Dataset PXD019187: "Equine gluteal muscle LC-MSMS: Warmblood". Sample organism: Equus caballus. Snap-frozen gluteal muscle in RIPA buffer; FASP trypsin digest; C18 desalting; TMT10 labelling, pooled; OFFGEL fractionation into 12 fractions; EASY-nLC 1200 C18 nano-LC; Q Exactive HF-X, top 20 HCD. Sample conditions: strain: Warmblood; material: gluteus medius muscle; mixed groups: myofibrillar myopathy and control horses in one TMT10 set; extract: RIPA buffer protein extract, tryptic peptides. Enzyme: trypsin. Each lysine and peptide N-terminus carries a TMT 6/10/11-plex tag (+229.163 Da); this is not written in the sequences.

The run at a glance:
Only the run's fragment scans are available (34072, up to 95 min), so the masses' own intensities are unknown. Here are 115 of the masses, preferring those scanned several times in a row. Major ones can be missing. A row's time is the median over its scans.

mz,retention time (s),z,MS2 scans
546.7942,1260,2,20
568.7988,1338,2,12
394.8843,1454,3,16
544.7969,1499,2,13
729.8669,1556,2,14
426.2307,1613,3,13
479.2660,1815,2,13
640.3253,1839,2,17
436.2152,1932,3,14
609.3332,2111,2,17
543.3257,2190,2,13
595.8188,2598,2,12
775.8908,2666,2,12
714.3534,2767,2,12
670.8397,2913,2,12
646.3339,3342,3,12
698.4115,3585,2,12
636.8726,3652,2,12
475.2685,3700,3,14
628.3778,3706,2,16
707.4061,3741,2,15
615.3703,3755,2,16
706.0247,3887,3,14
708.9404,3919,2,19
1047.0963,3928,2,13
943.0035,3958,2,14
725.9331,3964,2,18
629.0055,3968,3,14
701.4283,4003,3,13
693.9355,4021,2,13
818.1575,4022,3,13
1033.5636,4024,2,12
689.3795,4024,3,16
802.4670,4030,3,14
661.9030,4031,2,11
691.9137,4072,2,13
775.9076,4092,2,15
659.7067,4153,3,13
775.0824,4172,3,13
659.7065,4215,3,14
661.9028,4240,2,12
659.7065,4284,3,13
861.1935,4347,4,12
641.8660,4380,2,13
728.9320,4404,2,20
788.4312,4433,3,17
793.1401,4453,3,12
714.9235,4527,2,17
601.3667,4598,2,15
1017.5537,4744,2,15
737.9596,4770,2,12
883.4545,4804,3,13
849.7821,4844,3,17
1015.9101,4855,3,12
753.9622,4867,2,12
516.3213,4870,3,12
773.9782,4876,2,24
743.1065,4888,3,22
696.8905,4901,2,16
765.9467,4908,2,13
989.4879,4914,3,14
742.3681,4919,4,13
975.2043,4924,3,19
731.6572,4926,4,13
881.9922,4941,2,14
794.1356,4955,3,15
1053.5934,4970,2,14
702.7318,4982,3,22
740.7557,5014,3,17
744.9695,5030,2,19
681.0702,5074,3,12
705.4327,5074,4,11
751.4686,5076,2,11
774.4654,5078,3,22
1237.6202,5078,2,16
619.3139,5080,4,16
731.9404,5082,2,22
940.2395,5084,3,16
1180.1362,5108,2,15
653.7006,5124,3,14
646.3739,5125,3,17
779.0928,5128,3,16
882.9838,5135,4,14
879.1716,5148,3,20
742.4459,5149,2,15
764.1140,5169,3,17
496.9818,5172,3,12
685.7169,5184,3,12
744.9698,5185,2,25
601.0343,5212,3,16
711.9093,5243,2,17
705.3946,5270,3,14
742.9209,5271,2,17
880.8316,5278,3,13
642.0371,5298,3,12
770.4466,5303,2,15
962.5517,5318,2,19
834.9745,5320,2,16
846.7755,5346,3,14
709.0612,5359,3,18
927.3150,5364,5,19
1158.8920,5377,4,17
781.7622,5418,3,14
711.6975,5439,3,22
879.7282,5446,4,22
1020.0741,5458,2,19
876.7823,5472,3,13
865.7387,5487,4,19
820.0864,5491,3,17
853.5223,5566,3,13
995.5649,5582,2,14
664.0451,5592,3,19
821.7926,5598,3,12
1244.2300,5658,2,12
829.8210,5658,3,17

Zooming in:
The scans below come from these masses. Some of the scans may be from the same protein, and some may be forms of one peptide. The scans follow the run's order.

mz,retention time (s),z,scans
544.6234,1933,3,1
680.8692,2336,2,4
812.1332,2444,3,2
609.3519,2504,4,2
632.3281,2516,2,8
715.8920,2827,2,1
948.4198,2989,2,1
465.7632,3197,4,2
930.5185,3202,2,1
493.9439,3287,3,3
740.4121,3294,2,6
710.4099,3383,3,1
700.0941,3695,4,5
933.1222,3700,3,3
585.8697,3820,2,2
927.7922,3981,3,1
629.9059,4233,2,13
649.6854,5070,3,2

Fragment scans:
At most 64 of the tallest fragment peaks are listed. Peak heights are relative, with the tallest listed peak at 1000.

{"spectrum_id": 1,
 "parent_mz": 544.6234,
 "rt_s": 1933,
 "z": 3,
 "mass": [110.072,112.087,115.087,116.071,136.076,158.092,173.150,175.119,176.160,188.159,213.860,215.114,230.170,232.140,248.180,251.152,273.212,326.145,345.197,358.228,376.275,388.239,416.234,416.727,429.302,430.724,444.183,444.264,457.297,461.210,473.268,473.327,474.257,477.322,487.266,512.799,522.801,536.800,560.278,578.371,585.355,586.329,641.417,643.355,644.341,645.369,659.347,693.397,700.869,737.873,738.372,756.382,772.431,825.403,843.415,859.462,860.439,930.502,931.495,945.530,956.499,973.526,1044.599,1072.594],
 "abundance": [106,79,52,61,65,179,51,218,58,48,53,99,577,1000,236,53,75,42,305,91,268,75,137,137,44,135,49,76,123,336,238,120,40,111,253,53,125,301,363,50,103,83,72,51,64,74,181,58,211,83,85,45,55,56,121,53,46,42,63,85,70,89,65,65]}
Interpreted peaks:
175.119	y1
232.140	y2
461.210	y5
560.278	y6
659.347	y7
772.431	y8
859.462	y9
644.341	y13^2
345.197	b1
251.152	b2^2
860.439	b6
430.724	b6^2
973.526	b7
487.266	b7^2
1072.594	b8
536.800	b8^2
586.329	b9^2
643.355	b11^2
700.869	b12^2
158.092	y1-NH3
215.114	y2-NH3
444.183	y5-NH3
756.382	b5-NH3
843.415	b6-NH3
956.499	b7-NH3
945.530	a7
1044.599	a8
112.087	Imm-R-NH3
230.170	intact tag
Ranking:
1. DRQGSSLVVGGDGR - 0.99
Apparently also in the isolation window: GAVQM[Oxidation]GM[Oxidation]DTTK (3+, m/z 543.61): b2 358.228, y1 376.275, b3 457.297, y2 477.322, y3 578.371, b4 585.355, y4 693.397

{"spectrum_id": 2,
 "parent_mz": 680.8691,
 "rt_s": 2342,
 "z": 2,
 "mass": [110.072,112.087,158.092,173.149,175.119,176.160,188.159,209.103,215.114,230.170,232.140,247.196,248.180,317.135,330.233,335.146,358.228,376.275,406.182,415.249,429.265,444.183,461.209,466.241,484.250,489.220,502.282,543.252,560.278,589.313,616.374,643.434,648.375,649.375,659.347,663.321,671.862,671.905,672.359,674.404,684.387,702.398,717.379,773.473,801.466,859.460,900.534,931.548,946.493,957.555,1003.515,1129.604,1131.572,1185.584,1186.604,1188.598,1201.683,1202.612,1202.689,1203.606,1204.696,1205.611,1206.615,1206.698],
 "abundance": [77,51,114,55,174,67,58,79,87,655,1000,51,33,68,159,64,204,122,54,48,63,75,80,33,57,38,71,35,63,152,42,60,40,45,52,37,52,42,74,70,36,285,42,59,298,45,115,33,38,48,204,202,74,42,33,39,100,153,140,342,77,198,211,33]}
Compared with scan 1, this peptide measures about 271.12 Da lighter. Recurring here: that scan's y1, y2, y5, y6, y7 and y9. Shifted by that mass: that scan's b6 to 589.313 (b4 here), b7 to 702.398 (b5 here), b8 to 801.466 (b6 here).
Interpreted peaks:
175.119	y1
232.140	y2
461.209	y5
560.278	y6
659.347	y7
859.460	y9
946.493	y10
1003.515	y11
358.228	b1
415.249	b2
502.282	b3
589.313	b4
702.398	b5
801.466	b6
900.534	b7
957.555	b8
1129.604	b10
158.092	y1-NH3
215.114	y2-NH3
444.183	y5-NH3
543.252	y6-NH3
684.387	b5-H2O
330.233	a1
674.404	a5
773.473	a6
671.862	precursor-H2O^2
672.359	precursor-NH3^2
112.087	Imm-R-NH3
230.170	intact tag
Ranking:
1. QGSSLVVGGDGR - 0.99

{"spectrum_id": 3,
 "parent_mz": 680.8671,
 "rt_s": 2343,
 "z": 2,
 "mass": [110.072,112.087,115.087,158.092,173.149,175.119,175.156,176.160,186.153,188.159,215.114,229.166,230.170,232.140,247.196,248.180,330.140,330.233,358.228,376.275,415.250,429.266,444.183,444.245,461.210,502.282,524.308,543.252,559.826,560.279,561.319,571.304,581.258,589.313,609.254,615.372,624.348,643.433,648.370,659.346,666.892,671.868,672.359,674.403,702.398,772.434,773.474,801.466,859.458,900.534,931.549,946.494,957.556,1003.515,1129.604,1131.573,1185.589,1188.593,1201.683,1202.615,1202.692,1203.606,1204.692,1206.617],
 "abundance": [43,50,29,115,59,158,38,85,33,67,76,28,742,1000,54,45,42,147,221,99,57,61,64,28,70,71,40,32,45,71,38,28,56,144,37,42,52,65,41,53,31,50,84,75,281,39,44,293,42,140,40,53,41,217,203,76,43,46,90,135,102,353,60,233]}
The same precursor as scan 2 and at about the same time. Shared peaks include scan 2's y1, y2, y5, y6, y7, y9, y10 and y11.
Interpreted peaks:
175.119	y1
232.140	y2
461.210	y5
560.279	y6
659.346	y7
772.434	y8
859.458	y9
946.494	y10
1003.515	y11
358.228	b1
415.250	b2
502.282	b3
589.313	b4
702.398	b5
801.466	b6
900.534	b7
957.556	b8
1129.604	b10
158.092	y1-NH3
215.114	y2-NH3
330.140	y3-NH3
444.183	y5-NH3
543.252	y6-NH3
571.304	b4-H2O
330.233	a1
561.319	a4
674.403	a5
773.474	a6
671.868	precursor-H2O^2
672.359	precursor-NH3^2
112.087	Imm-R-NH3
230.170	intact tag
Ranking:
1. QGSSLVVGGDGR - 0.99

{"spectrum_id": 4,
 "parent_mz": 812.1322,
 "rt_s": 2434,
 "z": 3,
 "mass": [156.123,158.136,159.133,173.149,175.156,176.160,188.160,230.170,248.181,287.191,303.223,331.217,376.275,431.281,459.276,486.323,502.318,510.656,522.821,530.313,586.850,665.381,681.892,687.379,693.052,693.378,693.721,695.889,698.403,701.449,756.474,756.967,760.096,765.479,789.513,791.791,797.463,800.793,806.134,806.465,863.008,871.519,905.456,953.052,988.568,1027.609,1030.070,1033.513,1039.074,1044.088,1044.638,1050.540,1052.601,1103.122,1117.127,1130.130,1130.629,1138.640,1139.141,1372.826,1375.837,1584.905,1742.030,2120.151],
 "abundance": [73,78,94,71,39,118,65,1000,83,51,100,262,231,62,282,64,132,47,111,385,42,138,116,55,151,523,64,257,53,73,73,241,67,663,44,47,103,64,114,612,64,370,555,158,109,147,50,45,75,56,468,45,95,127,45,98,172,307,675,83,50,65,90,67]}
Interpreted peaks:
376.275	y1
789.513	y5
1044.638	y8
522.821	y8^2
701.449	y9^2
765.479	y10^2
1742.030	y12
871.519	y12^2
953.052	y13^2
988.568	y14^2
1052.601	y15^2
331.217	b1
459.276	b2
530.313	b3
693.378	b4
905.456	b6
1033.513	b7
695.889	b8^2
1030.070	b15^2
1027.609	y8-NH3
756.474	y10-H2O^2
756.967	y10-NH3^2
863.008	y12-NH3^2
1044.088	y15-NH3^2
687.379	b8-NH3^2
303.223	a1
431.281	a2
502.318	a3
665.381	a4
806.134	precursor-H2O^3
806.465	precursor-NH3^3
486.323	internal QK
698.403	internal PDQK
230.170	intact tag
Ranking:
1. TQAYPDQKPGTSGLRK - 0.99

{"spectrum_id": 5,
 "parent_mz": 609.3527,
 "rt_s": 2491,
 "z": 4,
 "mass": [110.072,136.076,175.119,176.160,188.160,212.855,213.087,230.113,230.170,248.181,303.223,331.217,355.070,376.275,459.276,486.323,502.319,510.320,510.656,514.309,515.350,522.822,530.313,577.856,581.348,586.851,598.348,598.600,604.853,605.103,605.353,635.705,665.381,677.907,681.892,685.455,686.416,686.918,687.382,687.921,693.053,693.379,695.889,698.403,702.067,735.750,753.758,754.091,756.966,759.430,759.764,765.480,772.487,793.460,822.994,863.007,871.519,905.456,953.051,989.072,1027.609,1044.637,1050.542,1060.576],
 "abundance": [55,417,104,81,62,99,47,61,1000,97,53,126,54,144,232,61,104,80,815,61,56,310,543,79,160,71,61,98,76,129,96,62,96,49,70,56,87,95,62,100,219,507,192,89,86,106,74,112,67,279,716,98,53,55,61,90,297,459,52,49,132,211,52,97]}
The same neutral mass as scan 4, at another charge. Recurring here: scan 4's b6, b8^2, y1, y8, y8^2, y10^2, y12^2 and y13^2.
Interpreted peaks:
376.275	y1
1044.637	y8
522.822	y8^2
765.480	y10^2
510.656	y10^3
822.994	y11^2
871.519	y12^2
581.348	y12^3
953.051	y13^2
635.705	y13^3
702.067	y15^3
331.217	b1
459.276	b2
530.313	b3
693.379	b4
905.456	b6
695.889	b8^2
515.350	y2-NH3
685.455	y4-NH3
772.487	y5-NH3
1027.609	y8-NH3
514.309	y8-NH3^2
756.966	y10-NH3^2
863.007	y12-NH3^2
687.382	b8-NH3^2
303.223	a1
502.319	a3
665.381	a4
604.853	precursor-H2O^4
605.103	precursor-NH3^4
213.087	internal PD
486.323	internal QK
698.403	internal PDQK
136.076	Imm-Y
230.170	intact tag
605.353	precursor-NH3^4 M+1
Ranking:
1. TQAYPDQKPGTSGLRK - 0.99

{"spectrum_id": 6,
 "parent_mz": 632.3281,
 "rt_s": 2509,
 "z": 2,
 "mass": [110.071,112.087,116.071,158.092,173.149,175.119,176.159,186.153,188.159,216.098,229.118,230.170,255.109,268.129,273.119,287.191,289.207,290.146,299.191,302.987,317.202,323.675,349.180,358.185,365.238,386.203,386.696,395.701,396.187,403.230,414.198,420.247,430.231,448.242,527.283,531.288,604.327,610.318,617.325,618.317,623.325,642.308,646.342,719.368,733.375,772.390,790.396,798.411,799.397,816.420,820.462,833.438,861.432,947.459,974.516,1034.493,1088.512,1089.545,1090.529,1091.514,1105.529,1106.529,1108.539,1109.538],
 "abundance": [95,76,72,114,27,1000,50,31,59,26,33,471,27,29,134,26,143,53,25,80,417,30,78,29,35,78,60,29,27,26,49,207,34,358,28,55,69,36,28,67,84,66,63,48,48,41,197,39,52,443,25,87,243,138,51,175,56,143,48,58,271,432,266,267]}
Interpreted peaks:
175.119	y1
290.146	y2
403.230	y3
531.288	y5
618.317	y6
719.368	y7
816.420	y8
947.459	y9
317.202	b1
448.242	b2
646.342	b4
733.375	b5
790.396	b6
861.432	b7
974.516	b8
1089.545	b9
158.092	y1-NH3
273.119	y2-NH3
386.203	y3-NH3
798.411	y8-H2O
799.397	y8-NH3
430.231	b2-H2O
527.283	b3-H2O
772.390	b6-H2O
289.207	a1
420.247	a2
833.438	a7
623.325	precursor-H2O^2
216.098	internal SGA
229.118	internal LD
414.198	internal PTSGA
112.087	Imm-R-NH3
230.170	intact tag
Ranking:
1. SMPTSGALDR - 0.99

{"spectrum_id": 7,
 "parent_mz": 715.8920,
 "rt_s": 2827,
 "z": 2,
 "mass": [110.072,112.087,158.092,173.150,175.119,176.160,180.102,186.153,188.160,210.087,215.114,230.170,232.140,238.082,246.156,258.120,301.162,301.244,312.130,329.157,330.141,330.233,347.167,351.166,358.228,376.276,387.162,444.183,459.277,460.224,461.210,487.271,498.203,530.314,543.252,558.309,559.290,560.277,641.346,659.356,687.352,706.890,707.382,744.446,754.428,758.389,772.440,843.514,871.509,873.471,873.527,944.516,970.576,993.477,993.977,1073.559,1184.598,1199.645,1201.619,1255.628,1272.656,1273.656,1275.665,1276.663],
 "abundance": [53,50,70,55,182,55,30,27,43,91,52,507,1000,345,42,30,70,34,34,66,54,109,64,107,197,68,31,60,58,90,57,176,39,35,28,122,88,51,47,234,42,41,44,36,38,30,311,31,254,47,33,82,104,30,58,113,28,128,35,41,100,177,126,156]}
Interpreted peaks:
175.119	y1
232.140	y2
347.167	y3
461.210	y5
560.277	y6
873.471	y9
944.516	y10
1073.559	y11
358.228	b1
487.271	b2
558.309	b3
659.356	b4
772.440	b5
871.509	b6
970.576	b7
1199.645	b10
158.092	y1-NH3
215.114	y2-NH3
329.157	y3-H2O
330.141	y3-NH3
387.162	y4-NH3
444.183	y5-NH3
543.252	y6-NH3
641.346	b4-H2O
754.428	b5-H2O
330.233	a1
459.277	a2
530.314	a3
744.446	a5
843.514	a6
706.890	precursor-H2O^2
707.382	precursor-NH3^2
112.087	Imm-R-NH3
230.170	intact tag
Ranking:
1. QEATLVVGGDGR - 0.99

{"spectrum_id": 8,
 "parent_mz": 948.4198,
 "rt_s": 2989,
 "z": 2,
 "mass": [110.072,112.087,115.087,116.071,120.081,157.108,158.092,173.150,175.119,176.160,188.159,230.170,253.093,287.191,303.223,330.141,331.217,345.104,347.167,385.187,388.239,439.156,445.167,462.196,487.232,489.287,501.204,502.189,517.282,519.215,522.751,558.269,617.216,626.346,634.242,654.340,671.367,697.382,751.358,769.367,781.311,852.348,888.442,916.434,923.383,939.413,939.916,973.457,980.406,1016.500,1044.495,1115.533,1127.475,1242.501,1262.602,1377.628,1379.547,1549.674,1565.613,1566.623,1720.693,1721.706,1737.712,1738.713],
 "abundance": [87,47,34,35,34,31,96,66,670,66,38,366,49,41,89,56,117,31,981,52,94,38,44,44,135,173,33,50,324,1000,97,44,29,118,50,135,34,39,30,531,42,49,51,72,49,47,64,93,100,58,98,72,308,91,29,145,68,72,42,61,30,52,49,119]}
Interpreted peaks:
175.119	y1
347.167	y3
462.196	y4
519.215	y5
634.242	y6
781.311	y7
852.348	y8
923.383	y9
980.406	y10
1127.475	y11
1242.501	y12
1565.613	y15
331.217	b1
388.239	b2
517.282	b3
654.340	b4
769.367	b5
916.434	b6
973.457	b7
1044.495	b8
522.751	b8^2
1115.533	b9
558.269	b9^2
1262.602	b10
1377.628	b11
1549.674	b13
157.108	y1-H2O
158.092	y1-NH3
330.141	y3-NH3
445.167	y4-NH3
501.204	y5-H2O
502.189	y5-NH3
617.216	y6-NH3
751.358	b5-H2O
303.223	a1
489.287	a3
626.346	a4
888.442	a6
1016.500	a8
939.413	precursor-H2O^2
939.916	precursor-NH3^2
253.093	internal HD
345.104	internal DGDG
439.156	internal GEHD
110.072	Imm-H
112.087	Imm-R-NH3
120.081	Imm-F
230.170	intact tag
1566.623	y15 M+1
Ranking:
1. TGEHDFGAAFDGDGDR - 0.99

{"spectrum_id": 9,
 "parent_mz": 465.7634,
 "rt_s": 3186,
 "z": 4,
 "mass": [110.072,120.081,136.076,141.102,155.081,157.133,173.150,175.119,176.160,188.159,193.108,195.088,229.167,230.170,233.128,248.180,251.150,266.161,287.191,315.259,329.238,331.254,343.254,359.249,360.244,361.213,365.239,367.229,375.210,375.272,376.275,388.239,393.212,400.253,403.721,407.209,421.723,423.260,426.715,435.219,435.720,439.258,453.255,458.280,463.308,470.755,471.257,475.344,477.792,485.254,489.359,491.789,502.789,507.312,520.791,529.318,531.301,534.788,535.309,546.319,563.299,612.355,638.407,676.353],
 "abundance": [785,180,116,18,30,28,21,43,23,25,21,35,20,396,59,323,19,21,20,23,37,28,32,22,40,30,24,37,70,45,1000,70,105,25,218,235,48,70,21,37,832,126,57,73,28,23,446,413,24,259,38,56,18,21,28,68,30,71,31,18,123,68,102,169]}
Interpreted peaks:
376.275	y1
475.344	y2
638.407	y3
343.254	b1
458.280	b2
529.318	b3
676.353	b4
407.209	b5^2
435.720	b6^2
485.254	b7^2
534.788	b8^2
563.299	b9^2
359.249	y1-NH3
612.355	b4-CH4SO
426.715	b6-H2O^2
315.259	a1
155.081	internal GP
195.088	internal HG
110.072	Imm-H
136.076	Imm-Y
230.170	intact tag
Ranking:
1. IDAM[Oxidation]HGVVGPYVK - 0.99

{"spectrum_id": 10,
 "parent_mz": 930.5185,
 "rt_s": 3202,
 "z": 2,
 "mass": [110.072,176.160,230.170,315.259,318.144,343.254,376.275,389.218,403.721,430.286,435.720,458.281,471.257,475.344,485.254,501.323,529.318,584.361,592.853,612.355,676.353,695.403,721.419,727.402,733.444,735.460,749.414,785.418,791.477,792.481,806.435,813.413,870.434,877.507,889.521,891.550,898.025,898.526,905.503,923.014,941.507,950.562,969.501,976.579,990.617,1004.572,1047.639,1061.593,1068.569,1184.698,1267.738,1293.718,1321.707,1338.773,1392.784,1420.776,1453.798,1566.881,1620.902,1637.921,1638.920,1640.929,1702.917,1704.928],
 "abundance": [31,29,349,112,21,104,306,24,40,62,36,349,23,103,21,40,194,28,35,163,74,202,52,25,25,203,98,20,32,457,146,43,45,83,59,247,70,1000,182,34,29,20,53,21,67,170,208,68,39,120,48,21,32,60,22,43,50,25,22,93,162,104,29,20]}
Same neutral mass as scan 9, at another charge and at about the same time. Recurring here: scan 9's b1, b2, b3, b4, b6^2, b7^2, y1 and y2.
Interpreted peaks:
376.275	y1
475.344	y2
735.460	y4
792.481	y5
891.550	y6
990.617	y7
1047.639	y8
1184.698	y9
592.853	y9^2
343.254	b1
458.281	b2
529.318	b3
676.353	b4
813.413	b5
870.434	b6
435.720	b6^2
969.501	b7
485.254	b7^2
1068.569	b8
1267.738	y10-CH4SO
1338.773	y11-CH4SO
1453.798	y12-CH4SO
612.355	b4-CH4SO
749.414	b5-CH4SO
806.435	b6-CH4SO
905.503	b7-CH4SO
1004.572	b8-CH4SO
1061.593	b9-CH4SO
1321.707	b11-CH4SO
1420.776	b12-CH4SO
315.259	a1
430.286	a2
501.323	a3
785.418	a5
941.507	a7
898.526	precursor-CH4SO^2
318.144	internal GPY
110.072	Imm-H
230.170	intact tag
Ranking:
1. IDAM[Oxidation]HGVVGPYVK - 0.99

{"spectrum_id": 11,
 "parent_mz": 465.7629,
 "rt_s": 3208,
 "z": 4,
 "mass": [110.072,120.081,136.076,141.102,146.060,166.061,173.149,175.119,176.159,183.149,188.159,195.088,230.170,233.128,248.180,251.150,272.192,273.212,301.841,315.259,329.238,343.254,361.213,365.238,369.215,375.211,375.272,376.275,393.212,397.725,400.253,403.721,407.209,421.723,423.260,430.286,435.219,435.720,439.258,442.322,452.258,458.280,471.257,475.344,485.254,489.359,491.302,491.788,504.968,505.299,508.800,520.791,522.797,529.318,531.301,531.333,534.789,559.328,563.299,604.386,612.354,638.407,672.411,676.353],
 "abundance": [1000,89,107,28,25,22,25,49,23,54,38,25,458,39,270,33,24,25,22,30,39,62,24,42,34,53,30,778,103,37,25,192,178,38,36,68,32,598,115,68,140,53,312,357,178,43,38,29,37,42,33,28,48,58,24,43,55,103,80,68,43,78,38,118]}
The same neutral mass as scan 10, in a different charge state and at about the same time. Shared peaks include scan 10's b1, b2, b3, b4, b6^2, b7^2, y1 and y2.
Interpreted peaks:
376.275	y1
475.344	y2
638.407	y3
343.254	b1
458.280	b2
529.318	b3
676.353	b4
407.209	b5^2
435.720	b6^2
485.254	b7^2
534.789	b8^2
563.299	b9^2
612.354	b4-CH4SO
315.259	a1
430.286	a2
195.088	internal HG
110.072	Imm-H
136.076	Imm-Y
230.170	intact tag
Ranking:
1. IDAM[Oxidation]HGVVGPYVK - 0.99

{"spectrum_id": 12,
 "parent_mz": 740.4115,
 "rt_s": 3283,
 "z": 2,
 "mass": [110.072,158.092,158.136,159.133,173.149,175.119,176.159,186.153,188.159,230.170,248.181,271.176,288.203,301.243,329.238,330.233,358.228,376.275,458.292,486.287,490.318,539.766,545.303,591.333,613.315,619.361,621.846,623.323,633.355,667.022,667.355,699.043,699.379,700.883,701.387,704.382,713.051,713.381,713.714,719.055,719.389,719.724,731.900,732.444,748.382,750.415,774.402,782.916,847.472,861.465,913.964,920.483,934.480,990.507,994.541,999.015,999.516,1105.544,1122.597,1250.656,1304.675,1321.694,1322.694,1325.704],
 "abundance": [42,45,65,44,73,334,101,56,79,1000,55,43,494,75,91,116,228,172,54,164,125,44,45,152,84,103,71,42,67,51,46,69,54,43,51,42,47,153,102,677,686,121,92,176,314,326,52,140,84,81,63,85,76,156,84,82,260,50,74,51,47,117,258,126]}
Interpreted peaks:
376.275	y1
490.318	y2
619.361	y3
732.444	y4
847.472	y5
994.541	y6
1122.597	y7
358.228	b1
486.287	b2
633.355	b3
748.382	b4
861.465	b5
990.507	b6
330.233	a1
458.292	a2
731.900	precursor-NH3^2
230.170	intact tag
Ranking:
1. QQFDLENK - 0.99

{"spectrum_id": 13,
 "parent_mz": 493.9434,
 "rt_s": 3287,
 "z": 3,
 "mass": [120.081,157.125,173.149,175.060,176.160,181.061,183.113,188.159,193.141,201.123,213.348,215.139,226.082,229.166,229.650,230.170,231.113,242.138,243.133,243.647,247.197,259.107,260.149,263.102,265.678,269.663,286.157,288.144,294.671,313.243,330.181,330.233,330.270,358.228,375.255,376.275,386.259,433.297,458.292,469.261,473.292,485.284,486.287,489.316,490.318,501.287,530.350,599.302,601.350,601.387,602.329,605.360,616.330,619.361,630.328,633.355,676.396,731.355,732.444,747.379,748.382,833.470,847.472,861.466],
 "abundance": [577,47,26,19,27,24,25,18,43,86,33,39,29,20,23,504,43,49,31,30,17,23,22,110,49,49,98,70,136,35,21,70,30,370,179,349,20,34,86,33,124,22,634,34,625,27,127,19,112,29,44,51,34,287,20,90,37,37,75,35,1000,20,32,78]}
Same neutral mass as scan 12, in a different charge state and at about the same time. Recurring here: that scan's b3, b4, b5, y1, y2, y3, y4 and y5.
Interpreted peaks:
376.275	y1
490.318	y2
619.361	y3
732.444	y4
847.472	y5
358.228	b1
486.287	b2
633.355	b3
748.382	b4
861.466	b5
473.292	y2-NH3
601.350	y3-H2O
602.329	y3-NH3
469.261	b2-NH3
616.330	b3-NH3
731.355	b4-NH3
330.233	a1
458.292	a2
605.360	a3
833.470	a5
215.139	internal LE-CO
243.133	internal LE
263.102	internal FD
120.081	Imm-F
230.170	intact tag
Ranking:
1. QQFDLENK - 0.99

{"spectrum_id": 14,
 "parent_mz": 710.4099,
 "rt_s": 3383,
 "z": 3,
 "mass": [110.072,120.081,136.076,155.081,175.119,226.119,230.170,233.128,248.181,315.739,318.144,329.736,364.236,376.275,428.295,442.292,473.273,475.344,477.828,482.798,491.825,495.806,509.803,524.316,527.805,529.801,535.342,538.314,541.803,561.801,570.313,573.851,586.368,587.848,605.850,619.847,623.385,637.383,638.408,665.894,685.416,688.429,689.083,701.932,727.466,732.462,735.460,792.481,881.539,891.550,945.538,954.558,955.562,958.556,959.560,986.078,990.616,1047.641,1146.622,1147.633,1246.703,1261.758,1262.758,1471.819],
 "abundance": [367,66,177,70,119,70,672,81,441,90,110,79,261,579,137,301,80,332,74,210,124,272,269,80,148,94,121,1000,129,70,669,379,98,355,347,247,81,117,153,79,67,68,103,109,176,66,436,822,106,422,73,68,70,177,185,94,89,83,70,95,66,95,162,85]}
Against scan 9, this peptide measures about 269.18 Da heavier. Shared peaks include that scan's y1, y2 and y3. Shifted by that mass, divided by the ion's charge: that scan's b2 to 727.466 (b4 here), b4 to 945.538 (b6 here), b5^2 to 541.803 (b7^2 here), b6^2 to 570.313 (b8^2 here), b7^2 to 619.847 (b9^2 here).
Interpreted peaks:
376.275	y1
475.344	y2
638.408	y3
735.460	y4
792.481	y5
891.550	y6
990.616	y7
1047.641	y8
727.466	b4
364.236	b4^2
945.538	b6
473.273	b6^2
541.803	b7^2
570.313	b8^2
619.847	b9^2
881.539	b6-CH4SO
561.801	b8-NH3^2
689.083	precursor-CH4SO^3
155.081	internal GP
318.144	internal GPY
110.072	Imm-H
136.076	Imm-Y
230.170	intact tag
Ranking:
1. IRIDAM[Oxidation]HGVVGPYVK - 0.99

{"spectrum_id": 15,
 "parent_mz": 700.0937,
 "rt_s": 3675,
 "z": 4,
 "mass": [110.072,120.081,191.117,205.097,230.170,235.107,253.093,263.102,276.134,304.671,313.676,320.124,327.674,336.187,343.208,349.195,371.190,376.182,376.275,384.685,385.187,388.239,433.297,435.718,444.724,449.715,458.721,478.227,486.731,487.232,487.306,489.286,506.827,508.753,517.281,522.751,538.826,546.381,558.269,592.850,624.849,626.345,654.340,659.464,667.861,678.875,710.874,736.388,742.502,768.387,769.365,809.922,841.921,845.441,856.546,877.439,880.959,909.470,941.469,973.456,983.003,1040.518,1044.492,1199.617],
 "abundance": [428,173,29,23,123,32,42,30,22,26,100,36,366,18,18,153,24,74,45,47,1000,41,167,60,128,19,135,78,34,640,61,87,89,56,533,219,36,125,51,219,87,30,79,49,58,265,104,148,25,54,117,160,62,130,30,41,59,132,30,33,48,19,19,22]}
Compared with scan 8, the neutral mass is about 901.52 Da heavier. Shared peaks include that scan's b2, b3, b4, b5, b7, b8, b8^2 and b9^2.
Interpreted peaks:
376.275	y1
433.297	y2
546.381	y3
659.464	y4
538.826	y7^2
624.849	y9^2
710.874	y11^2
768.387	y12^2
841.921	y13^2
877.439	y14^2
941.469	y16^2
388.239	b2
517.281	b3
654.340	b4
327.674	b4^2
769.365	b5
385.187	b5^2
458.721	b6^2
973.456	b7
487.232	b7^2
1044.492	b8
522.751	b8^2
558.269	b9^2
742.502	y5-CH4SO
856.546	y6-CH4SO
506.827	y7-CH4SO^2
592.850	y9-CH4SO^2
678.875	y11-CH4SO^2
736.388	y12-CH4SO^2
809.922	y13-CH4SO^2
845.441	y14-CH4SO^2
909.470	y16-CH4SO^2
376.182	b5-H2O^2
449.715	b6-H2O^2
478.227	b7-H2O^2
489.286	a3
626.345	a4
205.097	internal FG
235.107	internal DF-CO
253.093	internal HD
263.102	internal DF
276.134	internal FGA
320.124	internal DFG
110.072	Imm-H
120.081	Imm-F
230.170	intact tag
Ranking:
1. TGEHDFGAAFDGDGDRNM[Oxidation]ILGK - 0.99

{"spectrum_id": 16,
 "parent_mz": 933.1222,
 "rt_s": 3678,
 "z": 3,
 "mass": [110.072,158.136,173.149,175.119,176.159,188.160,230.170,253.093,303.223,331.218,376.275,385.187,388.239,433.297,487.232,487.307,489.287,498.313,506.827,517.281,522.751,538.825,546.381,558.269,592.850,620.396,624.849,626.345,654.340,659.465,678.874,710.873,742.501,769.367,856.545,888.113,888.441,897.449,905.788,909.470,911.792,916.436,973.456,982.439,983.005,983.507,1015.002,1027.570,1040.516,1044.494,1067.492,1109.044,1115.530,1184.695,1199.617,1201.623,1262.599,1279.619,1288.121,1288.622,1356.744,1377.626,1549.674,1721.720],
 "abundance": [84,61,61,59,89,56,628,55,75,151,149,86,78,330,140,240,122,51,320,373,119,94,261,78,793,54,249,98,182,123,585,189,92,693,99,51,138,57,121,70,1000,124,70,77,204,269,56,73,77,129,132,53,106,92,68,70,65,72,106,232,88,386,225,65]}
The same neutral mass as scan 15, at another charge and at about the same time. The peaks in common include that scan's b9^2, y1, y2, y3, y4, y7^2, y9^2 and y11^2.
Interpreted peaks:
376.275	y1
433.297	y2
546.381	y3
659.465	y4
538.825	y7^2
624.849	y9^2
710.873	y11^2
1015.002	y17^2
331.218	b1
388.239	b2
517.281	b3
654.340	b4
769.367	b5
385.187	b5^2
916.436	b6
973.456	b7
487.232	b7^2
1044.494	b8
522.751	b8^2
1115.530	b9
558.269	b9^2
1262.599	b10
1377.626	b11
1549.674	b13
1721.720	b15
742.501	y5-CH4SO
856.545	y6-CH4SO
506.827	y7-CH4SO^2
1184.695	y9-CH4SO
592.850	y9-CH4SO^2
1356.744	y11-CH4SO
678.874	y11-CH4SO^2
983.005	y17-CH4SO^2
303.223	a1
489.287	a3
626.345	a4
888.441	a6
911.792	precursor-CH4SO^3
253.093	internal HD
110.072	Imm-H
230.170	intact tag
983.507	y17-CH4SO^2 M+1
Ranking:
1. TGEHDFGAAFDGDGDRNM[Oxidation]ILGK - 0.99

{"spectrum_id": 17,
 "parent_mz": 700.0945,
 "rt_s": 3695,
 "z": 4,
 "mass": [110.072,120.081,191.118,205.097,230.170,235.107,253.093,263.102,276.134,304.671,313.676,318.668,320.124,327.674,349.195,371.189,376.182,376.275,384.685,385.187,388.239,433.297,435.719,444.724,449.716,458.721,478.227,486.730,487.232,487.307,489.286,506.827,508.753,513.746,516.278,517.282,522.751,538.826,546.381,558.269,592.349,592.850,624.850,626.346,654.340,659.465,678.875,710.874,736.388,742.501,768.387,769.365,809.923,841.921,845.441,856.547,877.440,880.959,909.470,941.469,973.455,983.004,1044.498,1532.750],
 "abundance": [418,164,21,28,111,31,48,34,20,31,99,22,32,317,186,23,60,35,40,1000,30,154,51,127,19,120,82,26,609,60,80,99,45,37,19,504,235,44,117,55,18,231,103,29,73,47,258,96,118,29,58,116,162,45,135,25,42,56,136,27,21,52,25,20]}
Same precursor as scan 15 and at about the same time. Recurring here: scan 15's y4, y7^2, y9^2, y11^2, y12^2, y13^2, y14^2 and y16^2.
Interpreted peaks:
376.275	y1
433.297	y2
546.381	y3
659.465	y4
538.826	y7^2
624.850	y9^2
710.874	y11^2
768.387	y12^2
841.921	y13^2
877.440	y14^2
941.469	y16^2
388.239	b2
517.282	b3
654.340	b4
327.674	b4^2
769.365	b5
385.187	b5^2
458.721	b6^2
973.455	b7
487.232	b7^2
1044.498	b8
522.751	b8^2
558.269	b9^2
742.501	y5-CH4SO
856.547	y6-CH4SO
506.827	y7-CH4SO^2
592.850	y9-CH4SO^2
678.875	y11-CH4SO^2
736.388	y12-CH4SO^2
809.923	y13-CH4SO^2
845.441	y14-CH4SO^2
909.470	y16-CH4SO^2
318.668	b4-H2O^2
376.182	b5-H2O^2
449.716	b6-H2O^2
478.227	b7-H2O^2
513.746	b8-H2O^2
489.286	a3
626.346	a4
205.097	internal FG
235.107	internal DF-CO
253.093	internal HD
263.102	internal DF
276.134	internal FGA
320.124	internal DFG
110.072	Imm-H
120.081	Imm-F
230.170	intact tag
Ranking:
1. TGEHDFGAAFDGDGDRNM[Oxidation]ILGK - 0.99

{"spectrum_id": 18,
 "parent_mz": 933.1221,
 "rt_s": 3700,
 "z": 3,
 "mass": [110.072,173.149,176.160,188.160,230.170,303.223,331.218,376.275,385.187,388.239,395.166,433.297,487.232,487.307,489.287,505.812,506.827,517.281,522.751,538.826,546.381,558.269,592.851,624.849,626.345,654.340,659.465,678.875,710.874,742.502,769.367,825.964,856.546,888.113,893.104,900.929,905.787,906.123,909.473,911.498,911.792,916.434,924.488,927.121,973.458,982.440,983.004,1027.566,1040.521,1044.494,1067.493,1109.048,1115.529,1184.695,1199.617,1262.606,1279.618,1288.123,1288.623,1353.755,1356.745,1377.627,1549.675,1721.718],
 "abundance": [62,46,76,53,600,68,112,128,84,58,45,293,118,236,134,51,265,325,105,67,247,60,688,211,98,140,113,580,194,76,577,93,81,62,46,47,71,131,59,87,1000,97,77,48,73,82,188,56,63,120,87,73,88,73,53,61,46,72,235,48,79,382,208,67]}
Same precursor as scan 16 and at about the same time. Recurring here: that scan's b15, y1, y2, y3, y4, y7^2, y9^2 and y11^2.
Interpreted peaks:
376.275	y1
433.297	y2
546.381	y3
659.465	y4
538.826	y7^2
624.849	y9^2
710.874	y11^2
331.218	b1
388.239	b2
517.281	b3
654.340	b4
769.367	b5
385.187	b5^2
916.434	b6
973.458	b7
487.232	b7^2
1044.494	b8
522.751	b8^2
1115.529	b9
558.269	b9^2
1262.606	b10
1377.627	b11
1549.675	b13
1721.718	b15
742.502	y5-CH4SO
856.546	y6-CH4SO
506.827	y7-CH4SO^2
1184.695	y9-CH4SO
592.851	y9-CH4SO^2
1356.745	y11-CH4SO
678.875	y11-CH4SO^2
303.223	a1
489.287	a3
626.345	a4
911.792	precursor-CH4SO^3
927.121	precursor-H2O^3
110.072	Imm-H
230.170	intact tag
Ranking:
1. TGEHDFGAAFDGDGDRNM[Oxidation]ILGK - 0.99

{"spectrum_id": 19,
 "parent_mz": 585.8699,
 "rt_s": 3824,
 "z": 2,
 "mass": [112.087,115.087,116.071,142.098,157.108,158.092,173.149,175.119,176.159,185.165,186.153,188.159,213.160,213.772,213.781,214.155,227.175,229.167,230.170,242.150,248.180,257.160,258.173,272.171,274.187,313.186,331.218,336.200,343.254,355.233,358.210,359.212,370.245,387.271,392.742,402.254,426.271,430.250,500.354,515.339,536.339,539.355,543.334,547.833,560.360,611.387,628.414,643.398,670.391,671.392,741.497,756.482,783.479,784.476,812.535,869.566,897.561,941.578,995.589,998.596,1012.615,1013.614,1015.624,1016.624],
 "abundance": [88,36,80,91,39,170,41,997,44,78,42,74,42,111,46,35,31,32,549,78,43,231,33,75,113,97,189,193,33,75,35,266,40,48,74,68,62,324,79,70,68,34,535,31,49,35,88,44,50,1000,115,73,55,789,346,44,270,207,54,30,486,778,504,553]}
Interpreted peaks:
175.119	y1
274.187	y2
387.271	y3
500.354	y4
628.414	y5
741.497	y6
812.535	y7
359.212	b1
430.250	b2
543.334	b3
671.392	b4
784.476	b5
897.561	b6
157.108	y1-H2O
158.092	y1-NH3
257.160	y2-NH3
370.245	y3-NH3
611.387	y5-NH3
331.218	a1
402.254	a2
515.339	a3
643.398	a4
756.482	a5
869.566	a6
185.165	internal IV-CO
213.160	internal IV
214.155	internal IQ-CO
227.175	internal LI
242.150	internal IQ
313.186	internal AIQ
355.233	internal IQL
426.271	internal AIQL
112.087	Imm-R-NH3
230.170	intact tag
Ranking:
1. EAIQLIVR - 0.99

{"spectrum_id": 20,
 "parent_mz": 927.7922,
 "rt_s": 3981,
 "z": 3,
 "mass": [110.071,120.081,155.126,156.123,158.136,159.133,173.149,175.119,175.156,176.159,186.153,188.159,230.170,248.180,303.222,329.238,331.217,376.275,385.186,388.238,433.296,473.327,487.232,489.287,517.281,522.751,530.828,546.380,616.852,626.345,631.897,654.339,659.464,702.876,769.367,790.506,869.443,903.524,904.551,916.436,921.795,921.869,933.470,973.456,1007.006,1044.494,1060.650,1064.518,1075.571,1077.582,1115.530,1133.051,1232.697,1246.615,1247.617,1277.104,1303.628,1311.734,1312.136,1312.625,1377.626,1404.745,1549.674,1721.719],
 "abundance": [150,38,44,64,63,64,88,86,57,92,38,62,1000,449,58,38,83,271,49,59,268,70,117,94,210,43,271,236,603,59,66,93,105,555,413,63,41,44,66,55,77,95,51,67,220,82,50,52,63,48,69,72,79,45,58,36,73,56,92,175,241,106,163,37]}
Relative to scan 18, the neutral mass is about 15.99 Da lighter. Recurring here: that scan's b9, b11, b13, b15, y1, y2, y3 and y4. Shifted by that mass, divided by the ion's charge: that scan's y7^2 to 530.828, y9^2 to 616.852, y11^2 to 702.876.
Interpreted peaks:
376.275	y1
433.296	y2
546.380	y3
659.464	y4
790.506	y5
904.551	y6
1060.650	y7
530.828	y7^2
1232.697	y9
616.852	y9^2
1404.745	y11
702.876	y11^2
869.443	y14^2
933.470	y16^2
1007.006	y17^2
1064.518	y18^2
1133.051	y19^2
331.217	b1
388.238	b2
517.281	b3
654.339	b4
769.367	b5
385.186	b5^2
916.436	b6
973.456	b7
487.232	b7^2
1044.494	b8
522.751	b8^2
1115.530	b9
1377.626	b11
1549.674	b13
1721.719	b15
303.222	a1
489.287	a3
626.345	a4
921.795	precursor-H2O^3
110.071	Imm-H
120.081	Imm-F
230.170	intact tag
Ranking:
1. TGEHDFGAAFDGDGDRNMILGK - 0.99

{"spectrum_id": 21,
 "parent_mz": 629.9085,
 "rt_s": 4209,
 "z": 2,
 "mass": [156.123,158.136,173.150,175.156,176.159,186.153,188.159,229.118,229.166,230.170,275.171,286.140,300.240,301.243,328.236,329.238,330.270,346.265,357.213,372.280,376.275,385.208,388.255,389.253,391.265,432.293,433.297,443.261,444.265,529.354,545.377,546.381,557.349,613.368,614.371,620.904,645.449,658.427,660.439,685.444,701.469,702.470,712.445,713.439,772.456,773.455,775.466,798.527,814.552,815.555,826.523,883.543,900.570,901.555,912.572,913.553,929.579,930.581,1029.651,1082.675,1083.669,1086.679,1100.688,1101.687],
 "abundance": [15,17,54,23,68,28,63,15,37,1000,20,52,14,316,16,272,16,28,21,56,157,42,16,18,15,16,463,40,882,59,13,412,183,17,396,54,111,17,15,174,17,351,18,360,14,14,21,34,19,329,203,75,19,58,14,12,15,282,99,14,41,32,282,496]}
Interpreted peaks:
376.275	y1
433.297	y2
546.381	y3
645.449	y4
702.470	y5
815.555	y6
930.581	y7
329.238	b1
444.265	b2
557.349	b3
614.371	b4
713.439	b5
826.523	b6
883.543	b7
685.444	y5-NH3
798.527	y6-NH3
912.572	y7-H2O
913.553	y7-NH3
301.243	a1
529.354	a3
620.904	precursor-H2O^2
229.118	internal DL
286.140	internal DLG
385.208	internal DLGV
230.170	intact tag
Ranking:
1. VDLGVLGK - 0.99

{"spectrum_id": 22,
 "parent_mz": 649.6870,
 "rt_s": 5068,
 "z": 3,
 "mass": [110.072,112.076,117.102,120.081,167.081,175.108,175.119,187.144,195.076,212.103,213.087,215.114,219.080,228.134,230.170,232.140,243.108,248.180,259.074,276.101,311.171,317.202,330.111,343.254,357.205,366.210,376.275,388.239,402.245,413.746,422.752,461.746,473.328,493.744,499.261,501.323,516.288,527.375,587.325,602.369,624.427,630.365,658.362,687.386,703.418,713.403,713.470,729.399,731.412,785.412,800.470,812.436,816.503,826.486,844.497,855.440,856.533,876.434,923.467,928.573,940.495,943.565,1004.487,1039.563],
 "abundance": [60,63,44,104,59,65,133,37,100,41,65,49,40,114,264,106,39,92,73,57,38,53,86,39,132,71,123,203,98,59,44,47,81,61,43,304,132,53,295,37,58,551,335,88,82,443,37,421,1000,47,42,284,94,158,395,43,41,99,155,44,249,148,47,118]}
Interpreted peaks:
175.119	y1
232.140	y2
402.245	y4
516.288	y5
587.325	y6
658.362	y7
729.399	y8
876.434	y9
1004.487	y10
317.202	b1
388.239	b2
501.323	b3
630.365	b4
731.412	b5
844.497	b6
943.565	b7
215.114	y2-NH3
499.261	y5-NH3
812.436	y9-CH4SO
940.495	y10-CH4SO
1039.563	y11-CH4SO
713.403	b5-H2O
826.486	b6-H2O
473.328	a3
602.369	a4
703.418	a5
816.503	a6
219.080	internal M[Oxidation]A
228.134	internal VQ
243.108	internal ANG
276.101	internal QM[Oxidation]
230.170	intact tag
Ranking:
1. SAIETIVQM[Oxidation]AAANGIGR - 0.99

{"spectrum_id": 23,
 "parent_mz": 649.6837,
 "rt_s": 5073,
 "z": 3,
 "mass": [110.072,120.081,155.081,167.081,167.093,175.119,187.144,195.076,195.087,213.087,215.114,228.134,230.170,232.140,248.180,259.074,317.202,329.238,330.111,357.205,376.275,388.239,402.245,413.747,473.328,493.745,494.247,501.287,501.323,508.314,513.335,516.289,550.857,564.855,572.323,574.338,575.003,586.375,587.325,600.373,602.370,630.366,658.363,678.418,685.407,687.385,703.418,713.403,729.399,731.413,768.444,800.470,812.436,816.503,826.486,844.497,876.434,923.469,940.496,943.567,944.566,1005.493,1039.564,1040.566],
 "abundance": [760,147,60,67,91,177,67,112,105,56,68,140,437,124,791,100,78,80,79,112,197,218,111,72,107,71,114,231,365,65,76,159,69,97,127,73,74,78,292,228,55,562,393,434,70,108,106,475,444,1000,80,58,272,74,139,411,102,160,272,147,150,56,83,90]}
Same precursor as scan 22 and at about the same time. The peaks in common include scan 22's y1, y2, y4, y5, y6, y7, y8 and y9.
Interpreted peaks:
175.119	y1
232.140	y2
402.245	y4
516.289	y5
587.325	y6
658.363	y7
729.399	y8
876.434	y9
317.202	b1
388.239	b2
501.323	b3
630.366	b4
731.413	b5
844.497	b6
943.567	b7
215.114	y2-NH3
812.436	y9-CH4SO
940.496	y10-CH4SO
1039.564	y11-CH4SO
713.403	b5-H2O
826.486	b6-H2O
473.328	a3
602.370	a4
703.418	a5
816.503	a6
228.134	internal VQ
230.170	intact tag
944.566	b7 M+1
1040.566	y11-CH4SO M+1
Ranking:
1. SAIETIVQM[Oxidation]AAANGIGR - 0.99

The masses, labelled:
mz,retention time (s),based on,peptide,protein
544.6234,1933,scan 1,DRQGSSLVVGGDGR,a variant or close relative of PGM1
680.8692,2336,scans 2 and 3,QGSSLVVGGDGR,a variant or close relative of PGM1
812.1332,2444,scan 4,TQAYPDQKPGTSGLRK,PGM1
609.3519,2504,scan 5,TQAYPDQKPGTSGLRK,PGM1
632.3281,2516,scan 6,SMPTSGALDR,PGM1
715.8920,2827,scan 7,QEATLVVGGDGR,PGM1
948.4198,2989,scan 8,TGEHDFGAAFDGDGDR,PGM1
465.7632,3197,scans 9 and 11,IDAM[Oxidation]HGVVGPYVK,PGM1
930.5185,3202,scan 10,IDAM[Oxidation]HGVVGPYVK,PGM1
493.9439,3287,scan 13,QQFDLENK,PGM1
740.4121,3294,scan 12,QQFDLENK,PGM1
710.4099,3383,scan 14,IRIDAM[Oxidation]HGVVGPYVK,PGM1
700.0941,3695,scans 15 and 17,TGEHDFGAAFDGDGDRNM[Oxidation]ILGK,PGM1
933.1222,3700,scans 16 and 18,TGEHDFGAAFDGDGDRNM[Oxidation]ILGK,PGM1
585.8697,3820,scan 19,EAIQLIVR,PGM1
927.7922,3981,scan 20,TGEHDFGAAFDGDGDRNMILGK,PGM1
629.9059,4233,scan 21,VDLGVLGK,PGM1
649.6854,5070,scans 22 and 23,SAIETIVQM[Oxidation]AAANGIGR,a variant or close relative of PGM1

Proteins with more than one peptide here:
- Scans 1, 2, 3, 4, 5, 6, 7, 8, 9, 10, 11, 12, 13, 14, 15, 16, 17, 18, 19, 20, 21, 22 and 23: 13 peptides of Phosphoglucomutase-1 (PGM1, F6X8Q2) or of its close relatives.